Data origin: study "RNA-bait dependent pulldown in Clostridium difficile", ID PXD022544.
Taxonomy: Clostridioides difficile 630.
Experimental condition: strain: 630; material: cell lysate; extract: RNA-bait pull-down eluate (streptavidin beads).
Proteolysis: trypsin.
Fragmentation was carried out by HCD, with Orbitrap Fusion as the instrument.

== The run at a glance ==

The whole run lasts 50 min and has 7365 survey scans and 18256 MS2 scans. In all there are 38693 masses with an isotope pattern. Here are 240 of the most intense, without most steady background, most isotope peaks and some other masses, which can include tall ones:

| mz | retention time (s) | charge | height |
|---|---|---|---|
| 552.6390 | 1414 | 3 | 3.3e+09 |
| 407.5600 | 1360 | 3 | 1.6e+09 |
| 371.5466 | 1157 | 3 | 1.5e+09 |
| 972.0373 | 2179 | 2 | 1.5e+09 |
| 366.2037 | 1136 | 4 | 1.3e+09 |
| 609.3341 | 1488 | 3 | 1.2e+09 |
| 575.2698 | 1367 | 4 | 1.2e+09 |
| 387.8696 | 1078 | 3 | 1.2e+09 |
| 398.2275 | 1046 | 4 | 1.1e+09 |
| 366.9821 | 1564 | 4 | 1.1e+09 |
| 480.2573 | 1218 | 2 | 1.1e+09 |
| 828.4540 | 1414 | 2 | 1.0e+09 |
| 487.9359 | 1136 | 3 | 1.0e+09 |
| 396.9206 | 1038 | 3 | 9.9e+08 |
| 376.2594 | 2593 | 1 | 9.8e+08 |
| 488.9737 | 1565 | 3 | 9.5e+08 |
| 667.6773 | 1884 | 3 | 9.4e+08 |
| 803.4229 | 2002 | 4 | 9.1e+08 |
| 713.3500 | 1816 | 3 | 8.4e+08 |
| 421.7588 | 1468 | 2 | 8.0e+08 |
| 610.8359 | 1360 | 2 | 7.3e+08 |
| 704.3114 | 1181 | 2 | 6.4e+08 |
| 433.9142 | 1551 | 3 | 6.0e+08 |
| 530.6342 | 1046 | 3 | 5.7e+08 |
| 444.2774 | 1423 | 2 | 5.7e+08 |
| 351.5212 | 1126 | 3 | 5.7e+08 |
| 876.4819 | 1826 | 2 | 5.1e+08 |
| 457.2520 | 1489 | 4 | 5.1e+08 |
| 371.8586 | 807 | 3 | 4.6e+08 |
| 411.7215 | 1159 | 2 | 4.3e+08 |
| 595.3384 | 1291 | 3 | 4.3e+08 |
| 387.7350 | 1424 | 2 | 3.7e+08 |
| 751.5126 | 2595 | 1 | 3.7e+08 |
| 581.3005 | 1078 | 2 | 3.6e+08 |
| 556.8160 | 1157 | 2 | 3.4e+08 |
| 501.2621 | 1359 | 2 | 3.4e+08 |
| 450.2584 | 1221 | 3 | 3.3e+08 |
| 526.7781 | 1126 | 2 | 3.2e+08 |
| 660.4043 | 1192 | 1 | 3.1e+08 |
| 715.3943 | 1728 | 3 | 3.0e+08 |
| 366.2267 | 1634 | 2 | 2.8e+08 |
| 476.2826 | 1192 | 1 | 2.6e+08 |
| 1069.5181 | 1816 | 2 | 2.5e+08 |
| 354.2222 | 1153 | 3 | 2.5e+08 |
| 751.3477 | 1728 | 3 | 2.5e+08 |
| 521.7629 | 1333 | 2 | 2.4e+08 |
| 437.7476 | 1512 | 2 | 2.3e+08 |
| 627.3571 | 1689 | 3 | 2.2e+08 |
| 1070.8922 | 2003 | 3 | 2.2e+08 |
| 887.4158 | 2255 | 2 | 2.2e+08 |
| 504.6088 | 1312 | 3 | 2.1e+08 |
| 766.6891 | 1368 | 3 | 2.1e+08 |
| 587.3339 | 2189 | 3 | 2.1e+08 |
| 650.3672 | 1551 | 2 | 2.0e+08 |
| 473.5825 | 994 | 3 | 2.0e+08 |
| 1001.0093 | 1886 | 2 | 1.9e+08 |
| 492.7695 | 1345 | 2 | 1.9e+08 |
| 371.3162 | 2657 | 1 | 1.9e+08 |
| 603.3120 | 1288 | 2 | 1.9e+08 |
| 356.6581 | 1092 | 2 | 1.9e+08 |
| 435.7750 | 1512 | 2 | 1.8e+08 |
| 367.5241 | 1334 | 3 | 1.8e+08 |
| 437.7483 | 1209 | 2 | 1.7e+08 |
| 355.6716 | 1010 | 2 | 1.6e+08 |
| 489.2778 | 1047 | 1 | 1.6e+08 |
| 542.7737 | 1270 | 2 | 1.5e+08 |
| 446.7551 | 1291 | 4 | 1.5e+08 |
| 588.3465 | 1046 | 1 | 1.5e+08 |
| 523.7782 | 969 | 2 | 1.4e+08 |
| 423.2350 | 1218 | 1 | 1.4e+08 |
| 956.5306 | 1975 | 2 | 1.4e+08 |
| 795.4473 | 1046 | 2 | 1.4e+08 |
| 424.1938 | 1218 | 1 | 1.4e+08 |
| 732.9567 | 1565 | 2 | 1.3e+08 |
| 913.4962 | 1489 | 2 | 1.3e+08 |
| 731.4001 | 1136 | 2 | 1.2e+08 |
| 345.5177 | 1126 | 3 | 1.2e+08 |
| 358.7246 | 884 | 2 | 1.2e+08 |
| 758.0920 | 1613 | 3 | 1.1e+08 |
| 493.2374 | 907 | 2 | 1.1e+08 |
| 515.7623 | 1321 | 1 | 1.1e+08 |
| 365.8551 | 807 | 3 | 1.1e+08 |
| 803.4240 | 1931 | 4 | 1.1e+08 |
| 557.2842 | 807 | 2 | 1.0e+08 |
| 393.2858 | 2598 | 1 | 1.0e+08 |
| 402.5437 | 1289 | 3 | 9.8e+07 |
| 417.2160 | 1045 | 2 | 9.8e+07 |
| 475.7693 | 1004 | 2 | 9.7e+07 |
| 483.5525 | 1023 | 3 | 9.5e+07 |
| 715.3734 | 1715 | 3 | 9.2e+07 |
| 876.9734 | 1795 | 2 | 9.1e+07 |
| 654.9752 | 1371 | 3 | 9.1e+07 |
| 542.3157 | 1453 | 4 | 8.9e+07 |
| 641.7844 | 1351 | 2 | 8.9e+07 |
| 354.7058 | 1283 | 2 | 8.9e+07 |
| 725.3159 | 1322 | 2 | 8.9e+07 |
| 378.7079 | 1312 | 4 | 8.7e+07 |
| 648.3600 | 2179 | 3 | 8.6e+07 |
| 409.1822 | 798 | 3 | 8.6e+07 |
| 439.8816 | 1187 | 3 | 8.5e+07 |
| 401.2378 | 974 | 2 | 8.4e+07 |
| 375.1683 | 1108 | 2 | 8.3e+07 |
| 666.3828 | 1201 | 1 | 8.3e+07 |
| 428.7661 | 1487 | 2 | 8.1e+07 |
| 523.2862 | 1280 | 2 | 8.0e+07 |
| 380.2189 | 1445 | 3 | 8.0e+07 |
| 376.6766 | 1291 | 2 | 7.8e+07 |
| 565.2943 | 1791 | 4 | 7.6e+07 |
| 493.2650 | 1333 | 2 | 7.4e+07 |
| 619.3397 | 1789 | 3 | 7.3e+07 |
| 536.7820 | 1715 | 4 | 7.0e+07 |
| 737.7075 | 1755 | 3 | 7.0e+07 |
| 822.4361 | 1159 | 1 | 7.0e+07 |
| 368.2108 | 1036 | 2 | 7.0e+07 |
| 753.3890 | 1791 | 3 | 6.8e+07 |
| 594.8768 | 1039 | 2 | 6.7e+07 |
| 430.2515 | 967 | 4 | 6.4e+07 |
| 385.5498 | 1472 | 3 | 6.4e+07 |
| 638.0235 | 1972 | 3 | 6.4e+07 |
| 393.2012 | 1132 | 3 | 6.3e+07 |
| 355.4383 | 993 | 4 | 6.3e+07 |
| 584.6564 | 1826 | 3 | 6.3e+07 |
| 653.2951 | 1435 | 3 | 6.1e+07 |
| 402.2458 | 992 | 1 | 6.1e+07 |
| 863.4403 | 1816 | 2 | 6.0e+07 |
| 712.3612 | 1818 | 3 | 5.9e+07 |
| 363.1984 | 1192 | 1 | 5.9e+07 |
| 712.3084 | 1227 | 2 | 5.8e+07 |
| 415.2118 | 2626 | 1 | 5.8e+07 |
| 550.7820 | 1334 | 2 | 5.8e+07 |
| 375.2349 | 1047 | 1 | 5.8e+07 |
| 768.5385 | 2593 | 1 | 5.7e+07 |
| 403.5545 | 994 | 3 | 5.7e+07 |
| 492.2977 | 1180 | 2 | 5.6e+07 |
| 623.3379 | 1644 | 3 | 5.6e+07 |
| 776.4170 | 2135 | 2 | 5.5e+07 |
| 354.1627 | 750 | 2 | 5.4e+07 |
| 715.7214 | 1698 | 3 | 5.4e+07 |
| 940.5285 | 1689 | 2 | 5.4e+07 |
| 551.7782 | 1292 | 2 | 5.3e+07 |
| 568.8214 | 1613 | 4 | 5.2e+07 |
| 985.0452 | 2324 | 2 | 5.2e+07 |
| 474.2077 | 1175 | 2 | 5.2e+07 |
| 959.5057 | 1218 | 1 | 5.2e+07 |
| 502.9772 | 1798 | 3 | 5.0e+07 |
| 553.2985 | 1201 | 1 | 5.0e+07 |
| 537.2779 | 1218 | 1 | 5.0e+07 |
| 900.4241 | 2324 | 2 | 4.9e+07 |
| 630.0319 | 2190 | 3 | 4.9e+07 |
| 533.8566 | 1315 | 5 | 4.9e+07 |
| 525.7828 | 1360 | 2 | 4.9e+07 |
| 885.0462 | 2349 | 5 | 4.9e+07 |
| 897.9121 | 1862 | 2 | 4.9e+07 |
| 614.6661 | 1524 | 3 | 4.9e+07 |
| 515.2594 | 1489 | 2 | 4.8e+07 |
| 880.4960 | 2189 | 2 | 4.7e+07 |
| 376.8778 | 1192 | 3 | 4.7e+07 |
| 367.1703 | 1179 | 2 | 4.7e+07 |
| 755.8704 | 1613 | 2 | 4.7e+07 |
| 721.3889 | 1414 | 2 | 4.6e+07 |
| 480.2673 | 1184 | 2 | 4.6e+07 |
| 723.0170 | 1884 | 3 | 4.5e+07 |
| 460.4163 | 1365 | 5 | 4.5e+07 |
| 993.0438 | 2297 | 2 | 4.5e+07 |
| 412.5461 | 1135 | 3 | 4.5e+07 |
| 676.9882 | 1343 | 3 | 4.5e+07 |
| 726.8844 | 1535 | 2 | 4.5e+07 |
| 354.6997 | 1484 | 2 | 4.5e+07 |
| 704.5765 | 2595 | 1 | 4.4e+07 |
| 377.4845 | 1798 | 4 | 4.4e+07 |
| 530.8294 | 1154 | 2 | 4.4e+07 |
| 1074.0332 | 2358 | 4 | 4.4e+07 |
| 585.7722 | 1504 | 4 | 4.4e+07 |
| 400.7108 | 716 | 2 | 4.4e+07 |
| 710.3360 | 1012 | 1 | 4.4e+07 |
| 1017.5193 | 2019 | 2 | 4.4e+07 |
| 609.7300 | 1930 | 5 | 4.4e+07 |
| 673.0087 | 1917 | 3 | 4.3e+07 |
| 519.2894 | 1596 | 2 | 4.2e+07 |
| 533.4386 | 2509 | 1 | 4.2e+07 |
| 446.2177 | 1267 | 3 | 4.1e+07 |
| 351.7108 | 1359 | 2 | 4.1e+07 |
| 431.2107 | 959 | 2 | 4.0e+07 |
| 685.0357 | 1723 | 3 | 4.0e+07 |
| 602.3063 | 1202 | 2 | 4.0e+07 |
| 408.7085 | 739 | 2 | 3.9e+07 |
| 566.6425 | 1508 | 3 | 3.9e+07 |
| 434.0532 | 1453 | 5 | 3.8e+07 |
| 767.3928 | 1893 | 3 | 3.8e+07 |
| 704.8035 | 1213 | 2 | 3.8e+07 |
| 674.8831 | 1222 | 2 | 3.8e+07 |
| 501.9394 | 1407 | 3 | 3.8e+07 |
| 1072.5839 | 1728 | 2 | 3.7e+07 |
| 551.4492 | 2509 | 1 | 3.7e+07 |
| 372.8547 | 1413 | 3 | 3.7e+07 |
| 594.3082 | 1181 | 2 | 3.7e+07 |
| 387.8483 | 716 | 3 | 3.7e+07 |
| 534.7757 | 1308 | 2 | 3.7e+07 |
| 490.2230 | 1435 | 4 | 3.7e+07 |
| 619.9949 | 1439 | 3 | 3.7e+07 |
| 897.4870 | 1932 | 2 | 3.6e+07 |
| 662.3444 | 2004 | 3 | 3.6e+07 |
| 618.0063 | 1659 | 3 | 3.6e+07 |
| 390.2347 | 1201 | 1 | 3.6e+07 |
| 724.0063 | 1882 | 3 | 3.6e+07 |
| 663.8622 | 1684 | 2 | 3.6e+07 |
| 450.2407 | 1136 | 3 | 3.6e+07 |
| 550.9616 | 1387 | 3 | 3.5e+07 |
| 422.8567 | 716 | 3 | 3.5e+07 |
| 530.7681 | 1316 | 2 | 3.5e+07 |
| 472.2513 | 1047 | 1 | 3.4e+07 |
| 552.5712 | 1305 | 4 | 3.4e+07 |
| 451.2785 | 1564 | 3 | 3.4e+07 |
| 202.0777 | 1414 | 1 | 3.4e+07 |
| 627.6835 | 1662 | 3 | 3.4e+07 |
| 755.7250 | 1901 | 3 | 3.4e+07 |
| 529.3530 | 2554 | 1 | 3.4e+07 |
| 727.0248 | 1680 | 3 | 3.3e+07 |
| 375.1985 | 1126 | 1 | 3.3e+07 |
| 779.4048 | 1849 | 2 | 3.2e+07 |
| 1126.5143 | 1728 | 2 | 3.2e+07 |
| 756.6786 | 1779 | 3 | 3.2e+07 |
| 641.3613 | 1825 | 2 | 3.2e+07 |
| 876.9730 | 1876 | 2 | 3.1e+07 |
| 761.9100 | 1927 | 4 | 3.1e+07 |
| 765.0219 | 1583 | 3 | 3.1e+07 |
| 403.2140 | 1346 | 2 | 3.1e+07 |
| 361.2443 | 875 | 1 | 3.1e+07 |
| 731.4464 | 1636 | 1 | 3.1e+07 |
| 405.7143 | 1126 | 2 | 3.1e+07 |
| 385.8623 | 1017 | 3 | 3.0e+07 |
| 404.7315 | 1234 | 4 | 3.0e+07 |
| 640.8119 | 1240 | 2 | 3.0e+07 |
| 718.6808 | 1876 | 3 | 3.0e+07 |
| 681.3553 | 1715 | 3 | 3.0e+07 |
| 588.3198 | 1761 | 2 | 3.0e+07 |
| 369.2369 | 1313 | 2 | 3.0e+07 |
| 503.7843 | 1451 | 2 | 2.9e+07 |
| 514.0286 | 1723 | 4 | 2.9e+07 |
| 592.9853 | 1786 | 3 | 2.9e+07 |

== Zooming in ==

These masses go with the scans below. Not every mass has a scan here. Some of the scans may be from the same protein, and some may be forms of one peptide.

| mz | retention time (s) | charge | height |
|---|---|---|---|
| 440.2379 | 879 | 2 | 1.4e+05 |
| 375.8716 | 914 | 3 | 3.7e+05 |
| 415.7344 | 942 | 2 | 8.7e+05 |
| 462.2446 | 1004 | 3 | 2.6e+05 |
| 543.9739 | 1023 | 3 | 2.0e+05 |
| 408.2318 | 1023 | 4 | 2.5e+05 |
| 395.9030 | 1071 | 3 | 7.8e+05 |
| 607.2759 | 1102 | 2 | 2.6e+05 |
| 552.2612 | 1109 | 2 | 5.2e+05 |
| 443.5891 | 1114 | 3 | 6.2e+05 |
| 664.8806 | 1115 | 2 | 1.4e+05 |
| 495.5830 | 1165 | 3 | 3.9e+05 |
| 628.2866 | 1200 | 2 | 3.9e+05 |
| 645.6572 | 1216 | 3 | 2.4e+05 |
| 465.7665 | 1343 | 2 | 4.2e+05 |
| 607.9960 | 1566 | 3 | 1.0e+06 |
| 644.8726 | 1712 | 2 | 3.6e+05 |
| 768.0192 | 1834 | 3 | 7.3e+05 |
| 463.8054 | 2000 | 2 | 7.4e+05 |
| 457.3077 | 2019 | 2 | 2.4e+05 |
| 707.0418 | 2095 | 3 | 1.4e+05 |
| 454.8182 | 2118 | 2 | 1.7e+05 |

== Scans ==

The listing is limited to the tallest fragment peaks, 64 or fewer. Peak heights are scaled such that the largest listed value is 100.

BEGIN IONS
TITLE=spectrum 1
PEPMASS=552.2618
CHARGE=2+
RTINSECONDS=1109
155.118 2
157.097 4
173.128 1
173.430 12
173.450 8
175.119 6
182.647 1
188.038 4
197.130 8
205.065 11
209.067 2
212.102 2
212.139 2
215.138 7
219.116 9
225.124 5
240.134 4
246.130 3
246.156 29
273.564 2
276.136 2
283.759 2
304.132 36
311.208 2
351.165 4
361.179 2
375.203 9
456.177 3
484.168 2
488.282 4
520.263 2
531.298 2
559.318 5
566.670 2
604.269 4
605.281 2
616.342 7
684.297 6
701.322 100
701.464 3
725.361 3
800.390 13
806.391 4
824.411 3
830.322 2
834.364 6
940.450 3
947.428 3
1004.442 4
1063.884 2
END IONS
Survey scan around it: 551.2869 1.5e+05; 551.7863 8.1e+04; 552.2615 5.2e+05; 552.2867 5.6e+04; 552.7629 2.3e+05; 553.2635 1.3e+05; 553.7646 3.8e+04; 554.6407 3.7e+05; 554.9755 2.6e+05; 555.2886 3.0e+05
Top hit: VGM(ox)VPNEDAR
Est. probability: 99%
Peak labels: 175.119 is y1 +R; 246.156 is y2 +A; 361.179 is y3 +D; 604.269 is y5 +NE; 701.322 is y6 +P; 351.165 is y6++; 800.390 is y7 +V; 947.428 is y8 +M(ox); 1004.442 is y9 +G; 157.097 is b2 +VG; 304.132 is b3 +M(ox); 684.297 is y6-NH3; 940.450 is y9-CH4SO; 240.134 is b3-CH4SO; 276.136 is a3; 520.263 is prec-CH4SO++; 197.130 is int(VP); 205.065 is int(GM(ox)); 212.102 is int(PN)

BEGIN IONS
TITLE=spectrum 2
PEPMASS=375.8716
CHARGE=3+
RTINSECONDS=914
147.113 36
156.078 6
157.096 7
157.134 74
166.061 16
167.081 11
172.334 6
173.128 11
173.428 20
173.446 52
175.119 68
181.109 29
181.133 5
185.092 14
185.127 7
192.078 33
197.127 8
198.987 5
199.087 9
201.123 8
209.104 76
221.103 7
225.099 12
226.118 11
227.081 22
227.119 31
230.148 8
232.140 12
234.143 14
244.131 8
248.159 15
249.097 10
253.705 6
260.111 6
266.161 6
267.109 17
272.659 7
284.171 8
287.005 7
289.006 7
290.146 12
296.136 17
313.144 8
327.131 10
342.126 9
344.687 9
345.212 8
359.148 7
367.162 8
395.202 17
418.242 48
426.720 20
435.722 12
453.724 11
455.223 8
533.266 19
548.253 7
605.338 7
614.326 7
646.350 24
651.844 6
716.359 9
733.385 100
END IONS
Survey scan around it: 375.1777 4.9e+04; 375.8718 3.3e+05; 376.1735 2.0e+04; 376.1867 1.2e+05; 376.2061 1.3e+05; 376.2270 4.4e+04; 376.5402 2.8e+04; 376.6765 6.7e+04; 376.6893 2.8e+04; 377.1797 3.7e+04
Top hit: AIAHSIDKDR
Est. probability: 99%
Peak labels: 175.119 is y1 +R; 290.146 is y2 +D; 418.242 is y3 +K; 533.266 is y4 +D; 646.350 is y5 +I; 733.385 is y6 +S; 435.722 is y7++ +H; 185.127 is b2 +AI; 716.359 is y6-NH3; 426.720 is y7-H2O++; 157.134 is a2; 296.136 is int(AHS)

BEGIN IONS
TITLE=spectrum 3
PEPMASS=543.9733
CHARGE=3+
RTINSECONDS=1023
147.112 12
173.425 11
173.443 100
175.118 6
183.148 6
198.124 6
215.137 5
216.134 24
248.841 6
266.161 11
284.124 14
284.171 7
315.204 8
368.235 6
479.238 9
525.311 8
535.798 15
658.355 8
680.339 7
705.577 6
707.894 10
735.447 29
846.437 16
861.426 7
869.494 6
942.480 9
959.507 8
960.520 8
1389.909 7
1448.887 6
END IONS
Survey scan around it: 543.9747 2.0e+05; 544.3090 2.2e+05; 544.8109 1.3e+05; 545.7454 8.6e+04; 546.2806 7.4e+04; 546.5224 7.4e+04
Top hit: SKVVETNHPLIQHK
Est. probability: 90%
Peak labels: 147.112 is y1 +K; 284.171 is y2 +H; 525.311 is y4 +IQ; 735.447 is y6 +PL; 368.235 is y6++; 658.355 is y11++; 707.894 is y12++ +V; 216.134 is b2 +SK; 315.204 is b3 +V; 266.161 is y2-H2O; 535.798 is y9-NH3++; 198.124 is b2-H2O

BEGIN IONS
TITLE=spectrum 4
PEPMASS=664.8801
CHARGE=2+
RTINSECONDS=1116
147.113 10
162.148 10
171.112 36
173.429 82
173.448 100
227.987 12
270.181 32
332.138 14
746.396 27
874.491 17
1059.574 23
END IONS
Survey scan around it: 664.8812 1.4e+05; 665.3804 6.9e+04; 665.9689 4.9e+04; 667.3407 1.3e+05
Top hit: VAVANKDSVAQVK
Est. probability: 90%
Peak labels: 147.113 is y1 +K; 746.396 is y7; 874.491 is y8 +K; 1059.574 is y10 +AN; 171.112 is b2 +VA; 270.181 is b3 +V

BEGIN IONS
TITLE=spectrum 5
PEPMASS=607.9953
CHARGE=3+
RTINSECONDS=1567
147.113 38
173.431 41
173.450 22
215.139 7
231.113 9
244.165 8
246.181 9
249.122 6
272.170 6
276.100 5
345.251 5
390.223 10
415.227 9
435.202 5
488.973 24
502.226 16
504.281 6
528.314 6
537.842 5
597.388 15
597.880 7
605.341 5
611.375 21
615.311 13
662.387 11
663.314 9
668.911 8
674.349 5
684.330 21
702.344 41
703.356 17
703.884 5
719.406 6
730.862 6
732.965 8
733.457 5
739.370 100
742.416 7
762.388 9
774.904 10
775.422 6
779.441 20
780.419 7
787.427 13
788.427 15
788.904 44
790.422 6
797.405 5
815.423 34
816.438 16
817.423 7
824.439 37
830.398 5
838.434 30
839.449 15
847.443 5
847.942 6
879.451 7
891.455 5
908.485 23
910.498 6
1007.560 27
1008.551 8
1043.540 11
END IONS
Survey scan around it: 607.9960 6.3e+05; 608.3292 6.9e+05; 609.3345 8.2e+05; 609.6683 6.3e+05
Top hit: SREELSIVEYRDVVK
Est. probability: 99%
Peak labels: 147.113 is y1 +K; 246.181 is y2 +V; 345.251 is y3 +V; 779.441 is y6 +YRD; 390.223 is y6++; 908.485 is y7 +E; 1007.560 is y8 +V; 504.281 is y8++; 502.226 is b4; 615.311 is b5 +L; 702.344 is b6 +S; 815.423 is b7 +I; 1043.540 is b9 +VE; 739.370 is b12++ +YRD; 788.904 is b13++ +V; 838.434 is b14++ +V; 891.455 is y7-NH3; 684.330 is b6-H2O; 730.862 is b12-NH3++; 674.349 is a6; 787.427 is a7; 435.202 is int(YRD)

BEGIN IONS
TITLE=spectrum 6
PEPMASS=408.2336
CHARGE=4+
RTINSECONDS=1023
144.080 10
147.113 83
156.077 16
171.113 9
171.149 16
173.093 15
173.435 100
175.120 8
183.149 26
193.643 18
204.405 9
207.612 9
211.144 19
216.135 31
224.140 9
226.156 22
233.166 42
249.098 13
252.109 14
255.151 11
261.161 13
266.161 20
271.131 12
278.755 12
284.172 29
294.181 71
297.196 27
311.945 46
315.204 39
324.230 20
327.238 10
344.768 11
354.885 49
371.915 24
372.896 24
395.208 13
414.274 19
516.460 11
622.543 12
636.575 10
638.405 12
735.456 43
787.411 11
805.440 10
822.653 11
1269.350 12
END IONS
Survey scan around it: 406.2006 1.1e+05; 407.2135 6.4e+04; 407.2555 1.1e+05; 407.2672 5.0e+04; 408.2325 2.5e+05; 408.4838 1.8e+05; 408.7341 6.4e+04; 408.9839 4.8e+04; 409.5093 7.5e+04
The same neutral mass as scan 3, at another charge and at about the same time. Shared peaks include scan 3's b2, b3, y1, y2 and y6.
Top hit: SKVVETNHPLIQHK
Est. probability: 99%
Peak labels: 147.113 is y1 +K; 284.172 is y2 +H; 638.405 is y5 +LIQ; 735.456 is y6 +P; 216.135 is b2 +SK; 315.204 is b3 +V; 414.274 is b4 +V; 266.161 is y2-H2O; 395.208 is y3-NH3; 297.196 is b3-H2O; 324.230 is int(PLI)

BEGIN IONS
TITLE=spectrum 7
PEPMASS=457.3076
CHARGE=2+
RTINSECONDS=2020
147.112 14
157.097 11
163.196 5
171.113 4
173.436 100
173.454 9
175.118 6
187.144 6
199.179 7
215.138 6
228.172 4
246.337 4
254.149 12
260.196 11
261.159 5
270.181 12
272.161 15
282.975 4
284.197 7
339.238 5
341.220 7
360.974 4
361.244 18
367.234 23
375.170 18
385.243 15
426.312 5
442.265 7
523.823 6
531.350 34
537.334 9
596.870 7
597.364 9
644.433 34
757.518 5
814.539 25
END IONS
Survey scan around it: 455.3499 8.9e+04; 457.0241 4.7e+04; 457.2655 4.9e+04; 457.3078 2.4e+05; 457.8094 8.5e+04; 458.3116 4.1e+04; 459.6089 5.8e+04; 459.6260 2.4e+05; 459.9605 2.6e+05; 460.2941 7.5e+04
Top hit: VGILGLTIK
Est. probability: 99%
Peak labels: 147.112 is y1 +K; 260.196 is y2 +I; 361.244 is y3 +T; 531.350 is y5 +GL; 644.433 is y6 +L; 757.518 is y7 +I; 814.539 is y8 +G; 157.097 is b2 +VG; 270.181 is b3 +I; 254.149 is int(GLT-H2O); 272.161 is int(GLT); 284.197 is int(GIL); 341.220 is int(GILG); 385.243 is int(LGLT)

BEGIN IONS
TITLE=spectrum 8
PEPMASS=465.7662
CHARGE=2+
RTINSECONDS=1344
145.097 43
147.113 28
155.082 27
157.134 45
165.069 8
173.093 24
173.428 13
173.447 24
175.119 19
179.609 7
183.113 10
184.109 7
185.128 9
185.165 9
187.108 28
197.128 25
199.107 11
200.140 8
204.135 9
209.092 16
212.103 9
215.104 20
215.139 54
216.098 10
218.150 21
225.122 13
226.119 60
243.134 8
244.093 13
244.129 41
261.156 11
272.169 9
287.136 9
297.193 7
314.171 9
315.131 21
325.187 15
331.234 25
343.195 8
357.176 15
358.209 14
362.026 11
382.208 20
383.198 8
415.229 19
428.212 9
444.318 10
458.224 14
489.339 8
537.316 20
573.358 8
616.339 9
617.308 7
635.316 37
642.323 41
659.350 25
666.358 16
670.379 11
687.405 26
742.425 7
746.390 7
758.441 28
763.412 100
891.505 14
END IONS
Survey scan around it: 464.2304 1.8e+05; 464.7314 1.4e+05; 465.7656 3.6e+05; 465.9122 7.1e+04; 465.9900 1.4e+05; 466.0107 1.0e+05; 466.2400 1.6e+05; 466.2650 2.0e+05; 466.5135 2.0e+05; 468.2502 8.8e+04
Top hit: ATANEILAK
Est. probability: 99%
Peak labels: 147.113 is y1 +K; 218.150 is y2 +A; 331.234 is y3 +L; 444.318 is y4 +I; 573.358 is y5 +E; 687.405 is y6 +N; 758.441 is y7 +A; 173.093 is b2 +AT; 244.129 is b3 +A; 200.140 is y2-H2O; 670.379 is y6-NH3; 155.082 is b2-H2O; 226.119 is b3-H2O; 145.097 is a2; 287.136 is int(TAN); 315.131 is int(ANE); 357.176 is int(NEI); 428.212 is int(ANEI)
Likely interfering peptide: ALDKVDVLDKPEAYRK (4+), giving 185.128 is b2; 537.316 is y4; 666.358 is y5; 763.412 is y6; 891.505 is y7

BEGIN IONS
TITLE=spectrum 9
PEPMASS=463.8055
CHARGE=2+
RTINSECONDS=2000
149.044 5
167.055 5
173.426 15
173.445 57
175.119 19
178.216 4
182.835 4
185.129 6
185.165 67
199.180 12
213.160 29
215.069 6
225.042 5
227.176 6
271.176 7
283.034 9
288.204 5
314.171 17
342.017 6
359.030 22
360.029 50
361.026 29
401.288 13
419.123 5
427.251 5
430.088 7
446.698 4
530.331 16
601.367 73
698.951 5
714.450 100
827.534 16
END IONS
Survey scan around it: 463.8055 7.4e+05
Top hit: VLIAELIR
Est. probability: 99%
Peak labels: 175.119 is y1 +R; 288.204 is y2 +I; 401.288 is y3 +L; 530.331 is y4 +E; 601.367 is y5 +A; 714.450 is y6 +I; 827.534 is y7 +L; 213.160 is b2 +VL; 271.176 is y2-NH3; 185.165 is a2; 185.129 is int(IA); 199.180 is int(LI-CO); 227.176 is int(LI); 314.171 is int(IAE)

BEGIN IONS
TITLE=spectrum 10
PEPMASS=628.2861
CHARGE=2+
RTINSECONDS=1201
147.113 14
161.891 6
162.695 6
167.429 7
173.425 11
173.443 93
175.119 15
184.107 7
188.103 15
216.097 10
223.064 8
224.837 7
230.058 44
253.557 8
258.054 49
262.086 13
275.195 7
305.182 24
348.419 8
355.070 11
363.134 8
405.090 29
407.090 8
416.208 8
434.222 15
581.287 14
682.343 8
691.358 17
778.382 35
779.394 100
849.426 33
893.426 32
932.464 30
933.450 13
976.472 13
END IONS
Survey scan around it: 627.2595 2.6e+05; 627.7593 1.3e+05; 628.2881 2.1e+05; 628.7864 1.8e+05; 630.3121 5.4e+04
Top hit: NTM(ox)NPTFEGTK
Est. probability: 99%
Peak labels: 147.113 is y1 +K; 305.182 is y3 +GT; 434.222 is y4 +E; 581.287 is y5 +F; 682.343 is y6 +T; 779.394 is y7 +P; 893.426 is y8 +N; 216.097 is b2 +NT; 363.134 is b3 +M(ox); 416.208 is y4-H2O; 976.472 is y9-CH4SO; 188.103 is a2

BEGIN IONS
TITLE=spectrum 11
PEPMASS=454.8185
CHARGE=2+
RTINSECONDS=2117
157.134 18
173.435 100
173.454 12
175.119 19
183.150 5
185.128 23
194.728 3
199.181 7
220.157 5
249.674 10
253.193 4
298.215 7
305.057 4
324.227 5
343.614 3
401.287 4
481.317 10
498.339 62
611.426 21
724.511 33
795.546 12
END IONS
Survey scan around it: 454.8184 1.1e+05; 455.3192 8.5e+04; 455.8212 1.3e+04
Top hit: LAIIPILR
Est. probability: 99%
Peak labels: 175.119 is y1 +R; 401.287 is y3 +IL; 498.339 is y4 +P; 249.674 is y4++; 611.426 is y5 +I; 724.511 is y6 +I; 795.546 is y7 +A; 185.128 is b2 +LA; 298.215 is b3 +I; 481.317 is y4-NH3; 157.134 is a2; 324.227 is int(IIP)

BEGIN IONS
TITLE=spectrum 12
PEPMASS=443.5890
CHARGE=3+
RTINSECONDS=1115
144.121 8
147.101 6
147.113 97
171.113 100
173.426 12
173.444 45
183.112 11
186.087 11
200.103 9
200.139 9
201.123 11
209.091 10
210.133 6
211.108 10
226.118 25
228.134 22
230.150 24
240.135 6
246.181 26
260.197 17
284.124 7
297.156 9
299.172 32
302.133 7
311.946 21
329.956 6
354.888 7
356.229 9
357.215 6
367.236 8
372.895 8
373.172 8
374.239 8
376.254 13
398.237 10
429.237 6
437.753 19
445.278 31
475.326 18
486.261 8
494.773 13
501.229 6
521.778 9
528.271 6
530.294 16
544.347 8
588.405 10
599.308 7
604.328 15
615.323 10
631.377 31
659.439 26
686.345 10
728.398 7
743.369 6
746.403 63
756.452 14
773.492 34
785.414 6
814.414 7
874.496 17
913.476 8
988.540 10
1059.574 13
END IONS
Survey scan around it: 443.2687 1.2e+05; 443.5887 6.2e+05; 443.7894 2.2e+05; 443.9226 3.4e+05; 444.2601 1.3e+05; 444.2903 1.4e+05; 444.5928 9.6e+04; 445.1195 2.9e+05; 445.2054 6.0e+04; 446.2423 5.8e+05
Same neutral mass as scan 4, in a different charge state and at about the same time. The peaks in common include that scan's b2, y1, y7, y8 and y10.
Top hit: VAVANKDSVAQVK
Est. probability: 99%
Peak labels: 147.113 is y1 +K; 246.181 is y2 +V; 374.239 is y3 +Q; 445.278 is y4 +A; 544.347 is y5 +V; 631.377 is y6 +S; 746.403 is y7 +D; 874.496 is y8 +K; 437.753 is y8++; 988.540 is y9 +N; 494.773 is y9++; 1059.574 is y10 +A; 530.294 is y10++; 171.113 is b2 +VA; 785.414 is b8; 356.229 is y3-H2O; 357.215 is y3-NH3; 728.398 is y7-H2O; 429.237 is y8-NH3++; 486.261 is y9-NH3++; 521.778 is y10-NH3++; 186.087 is int(AN); 200.103 is int(AQ); 200.139 is int(QV-CO); 228.134 is int(QV); 284.124 is int(DSV-H2O); 299.172 is int(VAQ); 302.133 is int(DSV); 373.172 is int(DSVA); 398.237 is int(VAQV)

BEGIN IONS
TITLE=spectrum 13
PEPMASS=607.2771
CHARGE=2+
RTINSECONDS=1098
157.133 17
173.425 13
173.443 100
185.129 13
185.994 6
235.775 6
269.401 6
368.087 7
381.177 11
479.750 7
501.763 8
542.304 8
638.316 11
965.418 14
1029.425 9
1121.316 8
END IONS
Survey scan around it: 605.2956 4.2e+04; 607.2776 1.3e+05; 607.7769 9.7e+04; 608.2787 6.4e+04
Top hit: IADEM(ox)SGIM(ox)SK
Est. probability: 90%
Peak labels: 381.177 is y3 +M(ox)SK; 638.316 is y6 +SGI; 1029.425 is y9 +DEM(ox); 185.129 is b2 +IA; 965.418 is y9-CH4SO; 157.133 is a2

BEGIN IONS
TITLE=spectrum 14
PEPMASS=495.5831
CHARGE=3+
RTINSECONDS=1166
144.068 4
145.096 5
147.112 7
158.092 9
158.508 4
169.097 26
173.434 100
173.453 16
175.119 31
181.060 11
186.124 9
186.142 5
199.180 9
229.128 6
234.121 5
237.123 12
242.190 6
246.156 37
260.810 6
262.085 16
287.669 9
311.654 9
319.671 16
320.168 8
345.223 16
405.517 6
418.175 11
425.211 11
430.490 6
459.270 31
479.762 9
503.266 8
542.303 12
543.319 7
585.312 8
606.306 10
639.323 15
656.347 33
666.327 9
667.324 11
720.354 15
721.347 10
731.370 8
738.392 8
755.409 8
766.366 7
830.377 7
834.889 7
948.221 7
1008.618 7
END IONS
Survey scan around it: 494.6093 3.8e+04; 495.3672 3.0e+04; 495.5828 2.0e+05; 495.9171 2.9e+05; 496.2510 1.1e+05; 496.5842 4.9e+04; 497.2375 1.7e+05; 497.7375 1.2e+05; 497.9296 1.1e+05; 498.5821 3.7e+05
Top hit: LKNM(ox)YVNM(ox)NVAR
Est. probability: 99%
Peak labels: 175.119 is y1 +R; 246.156 is y2 +A; 345.223 is y3 +V; 459.270 is y4 +N; 606.306 is y5 +M(ox); 720.354 is y6 +N; 242.190 is b2 +LK; 503.266 is b4 +NM(ox); 666.327 is b5 +Y; 158.092 is y1-NH3; 229.128 is y2-NH3; 542.303 is y5-CH4SO; 656.347 is y6-CH4SO

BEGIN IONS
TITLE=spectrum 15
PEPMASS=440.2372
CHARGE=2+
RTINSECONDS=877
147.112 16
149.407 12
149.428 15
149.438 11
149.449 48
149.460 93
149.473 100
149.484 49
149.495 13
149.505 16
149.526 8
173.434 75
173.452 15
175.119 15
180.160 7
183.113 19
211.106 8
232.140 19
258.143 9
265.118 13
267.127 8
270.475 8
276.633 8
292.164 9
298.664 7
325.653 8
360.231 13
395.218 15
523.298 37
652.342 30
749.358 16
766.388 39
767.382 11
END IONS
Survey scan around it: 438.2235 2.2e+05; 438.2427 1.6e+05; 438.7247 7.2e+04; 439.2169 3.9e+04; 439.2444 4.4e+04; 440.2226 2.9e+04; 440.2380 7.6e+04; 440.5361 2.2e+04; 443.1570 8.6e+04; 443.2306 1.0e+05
Top hit: INEYKGR
Est. probability: 99%
Peak labels: 175.119 is y1 +R; 232.140 is y2 +G; 360.231 is y3 +K; 523.298 is y4 +Y; 652.342 is y5 +E; 766.388 is y6 +N; 749.358 is y6-NH3; 211.106 is b2-NH3

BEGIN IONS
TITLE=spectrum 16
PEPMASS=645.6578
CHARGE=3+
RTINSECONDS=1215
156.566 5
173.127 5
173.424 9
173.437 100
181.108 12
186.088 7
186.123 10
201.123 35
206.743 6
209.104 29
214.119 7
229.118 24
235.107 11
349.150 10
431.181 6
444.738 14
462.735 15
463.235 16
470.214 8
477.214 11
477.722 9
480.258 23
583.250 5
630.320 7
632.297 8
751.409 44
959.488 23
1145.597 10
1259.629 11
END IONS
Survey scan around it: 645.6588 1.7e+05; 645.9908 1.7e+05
Top hit: VEYANVNSVNQNDNKVK
Est. probability: 90%
Peak labels: 959.488 is y8; 480.258 is y8++; 1145.597 is y10 +SV; 1259.629 is y11 +N; 630.320 is y11++; 229.118 is b2 +VE; 201.123 is a2; 349.150 is int(YAN)

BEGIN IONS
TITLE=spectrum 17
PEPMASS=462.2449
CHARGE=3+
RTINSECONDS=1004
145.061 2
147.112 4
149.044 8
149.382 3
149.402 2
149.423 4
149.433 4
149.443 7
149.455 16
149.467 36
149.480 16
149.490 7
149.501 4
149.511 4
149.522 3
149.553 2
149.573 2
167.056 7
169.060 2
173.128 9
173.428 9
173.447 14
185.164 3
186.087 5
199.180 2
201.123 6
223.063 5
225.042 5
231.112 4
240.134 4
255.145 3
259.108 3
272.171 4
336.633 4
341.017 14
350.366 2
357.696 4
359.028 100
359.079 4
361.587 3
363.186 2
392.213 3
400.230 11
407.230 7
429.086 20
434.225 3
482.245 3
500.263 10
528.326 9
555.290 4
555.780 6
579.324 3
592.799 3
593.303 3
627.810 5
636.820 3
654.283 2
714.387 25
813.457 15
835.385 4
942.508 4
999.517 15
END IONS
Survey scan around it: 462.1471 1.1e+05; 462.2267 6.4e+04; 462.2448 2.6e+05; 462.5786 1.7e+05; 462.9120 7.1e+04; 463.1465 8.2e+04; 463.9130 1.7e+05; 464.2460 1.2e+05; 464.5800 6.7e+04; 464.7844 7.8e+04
Top hit: LSGQGEVGEKGAPR
Est. probability: 99%
Peak labels: 272.171 is y2 +PR; 400.230 is y4 +GA; 528.326 is y5 +K; 714.387 is y7 +GE; 357.696 is y7++; 813.457 is y8 +V; 407.230 is y8++; 942.508 is y9 +E; 999.517 is y10 +G; 500.263 is y10++; 592.799 is y12++ +GQ; 201.123 is b2 +LS; 255.145 is y2-NH3; 555.290 is y11-H2O++; 555.780 is y11-NH3++; 627.810 is y13-NH3++; 240.134 is b3-H2O; 173.128 is a2; 593.303 is y12++ 13C

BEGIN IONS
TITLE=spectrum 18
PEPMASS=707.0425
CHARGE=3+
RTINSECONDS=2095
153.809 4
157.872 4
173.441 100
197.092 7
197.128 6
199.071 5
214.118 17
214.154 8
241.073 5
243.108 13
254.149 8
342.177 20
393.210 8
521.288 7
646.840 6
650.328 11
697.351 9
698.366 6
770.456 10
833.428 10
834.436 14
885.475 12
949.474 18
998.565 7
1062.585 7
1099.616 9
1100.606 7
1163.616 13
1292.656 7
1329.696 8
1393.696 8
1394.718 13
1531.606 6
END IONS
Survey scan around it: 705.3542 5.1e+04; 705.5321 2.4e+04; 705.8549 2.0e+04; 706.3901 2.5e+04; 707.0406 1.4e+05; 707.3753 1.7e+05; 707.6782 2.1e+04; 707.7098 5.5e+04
Top hit: VNQIGTITETLDAIEM(ox)AKR
Est. probability: 99%
Peak labels: 521.288 is y4; 650.328 is y5 +E; 949.474 is y8 +DAI; 1163.616 is y10 +TL; 1292.656 is y11 +E; 1393.696 is y12 +T; 697.351 is y12++; 214.118 is b2 +VN; 342.177 is b3 +Q; 770.456 is y7-CH4SO; 885.475 is y8-CH4SO; 998.565 is y9-CH4SO; 1099.616 is y10-CH4SO; 1329.696 is y12-CH4SO; 197.092 is b2-NH3

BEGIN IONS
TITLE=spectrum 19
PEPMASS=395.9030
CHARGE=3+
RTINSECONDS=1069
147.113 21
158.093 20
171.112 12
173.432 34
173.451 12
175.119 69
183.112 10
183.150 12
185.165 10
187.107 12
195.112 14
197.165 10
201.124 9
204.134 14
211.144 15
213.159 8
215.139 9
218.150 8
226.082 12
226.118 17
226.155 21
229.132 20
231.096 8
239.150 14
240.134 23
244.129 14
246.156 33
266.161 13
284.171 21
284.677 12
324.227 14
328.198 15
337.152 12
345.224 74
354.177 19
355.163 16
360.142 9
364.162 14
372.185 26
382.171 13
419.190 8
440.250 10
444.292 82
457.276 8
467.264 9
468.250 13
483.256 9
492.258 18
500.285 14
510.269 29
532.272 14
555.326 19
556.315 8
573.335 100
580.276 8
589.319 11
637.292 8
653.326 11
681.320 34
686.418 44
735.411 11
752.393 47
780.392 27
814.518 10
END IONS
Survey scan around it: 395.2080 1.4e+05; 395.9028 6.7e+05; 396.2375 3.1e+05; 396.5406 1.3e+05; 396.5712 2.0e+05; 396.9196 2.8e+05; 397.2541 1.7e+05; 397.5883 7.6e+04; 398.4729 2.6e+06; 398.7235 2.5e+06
Top hit: KQDKIEVVAR
Est. probability: 99%
Peak labels: 175.119 is y1 +R; 246.156 is y2 +A; 345.224 is y3 +V; 444.292 is y4 +V; 573.335 is y5 +E; 686.418 is y6 +I; 814.518 is y7 +K; 372.185 is b3 +KQD; 500.285 is b4 +K; 158.093 is y1-NH3; 229.132 is y2-NH3; 328.198 is y3-NH3; 555.326 is y5-H2O; 239.150 is b2-H2O; 240.134 is b2-NH3; 354.177 is b3-H2O; 355.163 is b3-NH3; 483.256 is b4-NH3; 171.112 is int(VA); 244.129 is int(DK)

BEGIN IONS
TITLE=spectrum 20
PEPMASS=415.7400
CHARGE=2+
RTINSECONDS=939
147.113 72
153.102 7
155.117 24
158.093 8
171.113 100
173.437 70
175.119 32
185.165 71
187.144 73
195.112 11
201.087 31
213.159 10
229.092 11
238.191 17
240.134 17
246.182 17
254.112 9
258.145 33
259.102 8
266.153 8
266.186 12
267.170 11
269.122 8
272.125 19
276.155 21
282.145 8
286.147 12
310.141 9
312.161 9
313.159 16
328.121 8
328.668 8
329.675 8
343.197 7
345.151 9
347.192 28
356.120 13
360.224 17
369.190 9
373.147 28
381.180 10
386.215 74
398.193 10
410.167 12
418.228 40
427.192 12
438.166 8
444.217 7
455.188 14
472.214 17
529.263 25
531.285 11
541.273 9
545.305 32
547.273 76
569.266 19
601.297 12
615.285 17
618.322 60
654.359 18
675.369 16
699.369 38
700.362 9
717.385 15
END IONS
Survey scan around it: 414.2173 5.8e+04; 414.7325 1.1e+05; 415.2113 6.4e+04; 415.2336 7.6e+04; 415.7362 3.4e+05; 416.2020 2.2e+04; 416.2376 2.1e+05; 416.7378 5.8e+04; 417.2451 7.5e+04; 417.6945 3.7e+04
Top hit: IVSGNNVK
Est. probability: 99%
Peak labels: 147.113 is y1 +K; 246.182 is y2 +V; 360.224 is y3 +N; 531.285 is y5 +GN; 618.322 is y6 +S; 717.385 is y7 +V; 213.159 is b2 +IV; 343.197 is y3-NH3; 601.297 is y6-NH3; 700.362 is y7-NH3; 185.165 is a2; 259.102 is int(SGN); 373.147 is int(SGNN)

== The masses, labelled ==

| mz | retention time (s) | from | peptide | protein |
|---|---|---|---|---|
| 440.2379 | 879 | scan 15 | INEYKGR | Fic family protein (Q18C64) |
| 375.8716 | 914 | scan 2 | AIAHSIDKDR | Solute-binding lipoprotein (Q18AZ4) |
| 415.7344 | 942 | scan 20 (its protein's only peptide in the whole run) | IVSGNNVK | purG (rests on one peptide) |
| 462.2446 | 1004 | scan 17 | LSGQGEVGEKGAPR | dnaJ |
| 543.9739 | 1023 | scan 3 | SKVVETNHPLIQHK | upp |
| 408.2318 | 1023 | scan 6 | SKVVETNHPLIQHK | upp |
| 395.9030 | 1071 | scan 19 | KQDKIEVVAR | Fic family protein (Q18C64) |
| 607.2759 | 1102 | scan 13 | IADEM(ox)SGIM(ox)SK | dapG |
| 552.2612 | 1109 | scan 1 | VGM(ox)VPNEDAR | Solute-binding lipoprotein (Q18AZ4) |
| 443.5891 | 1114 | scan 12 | VAVANKDSVAQVK | dapG |
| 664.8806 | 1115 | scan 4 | VAVANKDSVAQVK | dapG |
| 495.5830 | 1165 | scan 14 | LKNM(ox)YVNM(ox)NVAR | Fic family protein (Q18C64) |
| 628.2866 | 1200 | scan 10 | NTM(ox)NPTFEGTK | dapG |
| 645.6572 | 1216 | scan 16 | VEYANVNSVNQNDNKVK | Solute-binding lipoprotein (Q18AZ4) |
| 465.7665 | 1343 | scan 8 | ATANEILAK | rpsM |
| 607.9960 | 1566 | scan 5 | SREELSIVEYRDVVK | Fic family protein (Q18C64) |
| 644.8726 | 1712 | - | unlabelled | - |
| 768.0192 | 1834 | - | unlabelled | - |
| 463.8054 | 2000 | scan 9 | VLIAELIR | era |
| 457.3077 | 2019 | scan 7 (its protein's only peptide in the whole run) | VGILGLTIK | Nucleotide phosphodiesterase (Q189N2) (rests on one peptide) |
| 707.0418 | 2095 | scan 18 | VNQIGTITETLDAIEM(ox)AKR | eno |
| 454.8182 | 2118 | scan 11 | LAIIPILR | upp |

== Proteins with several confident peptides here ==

- Scans 1, 2 and 16: 3 peptides of Solute-binding lipoprotein (CD630_11310, Q18AZ4). These scans cover residues 230-239, 296-305 and 350-366 of its 571 residues.
- Scans 3, 6 and 11: 2 peptides of Uracil phosphoribosyltransferase (upp, Q180X8). These scans cover residues 2-15 and 72-79 of its 209 residues.
- Scans 4, 10, 12 and 13: 3 peptides of Aspartokinase (dapG, Q18BI5). These scans cover residues 237-247, 269-281 and 352-362 of its 407 residues.
- Scans 5, 14, 15 and 19: 4 peptides of Fic family protein (CD630_15420, Q18C64). These scans cover residues 9-20, 25-31, 83-97 and 327-336 of its 346 residues.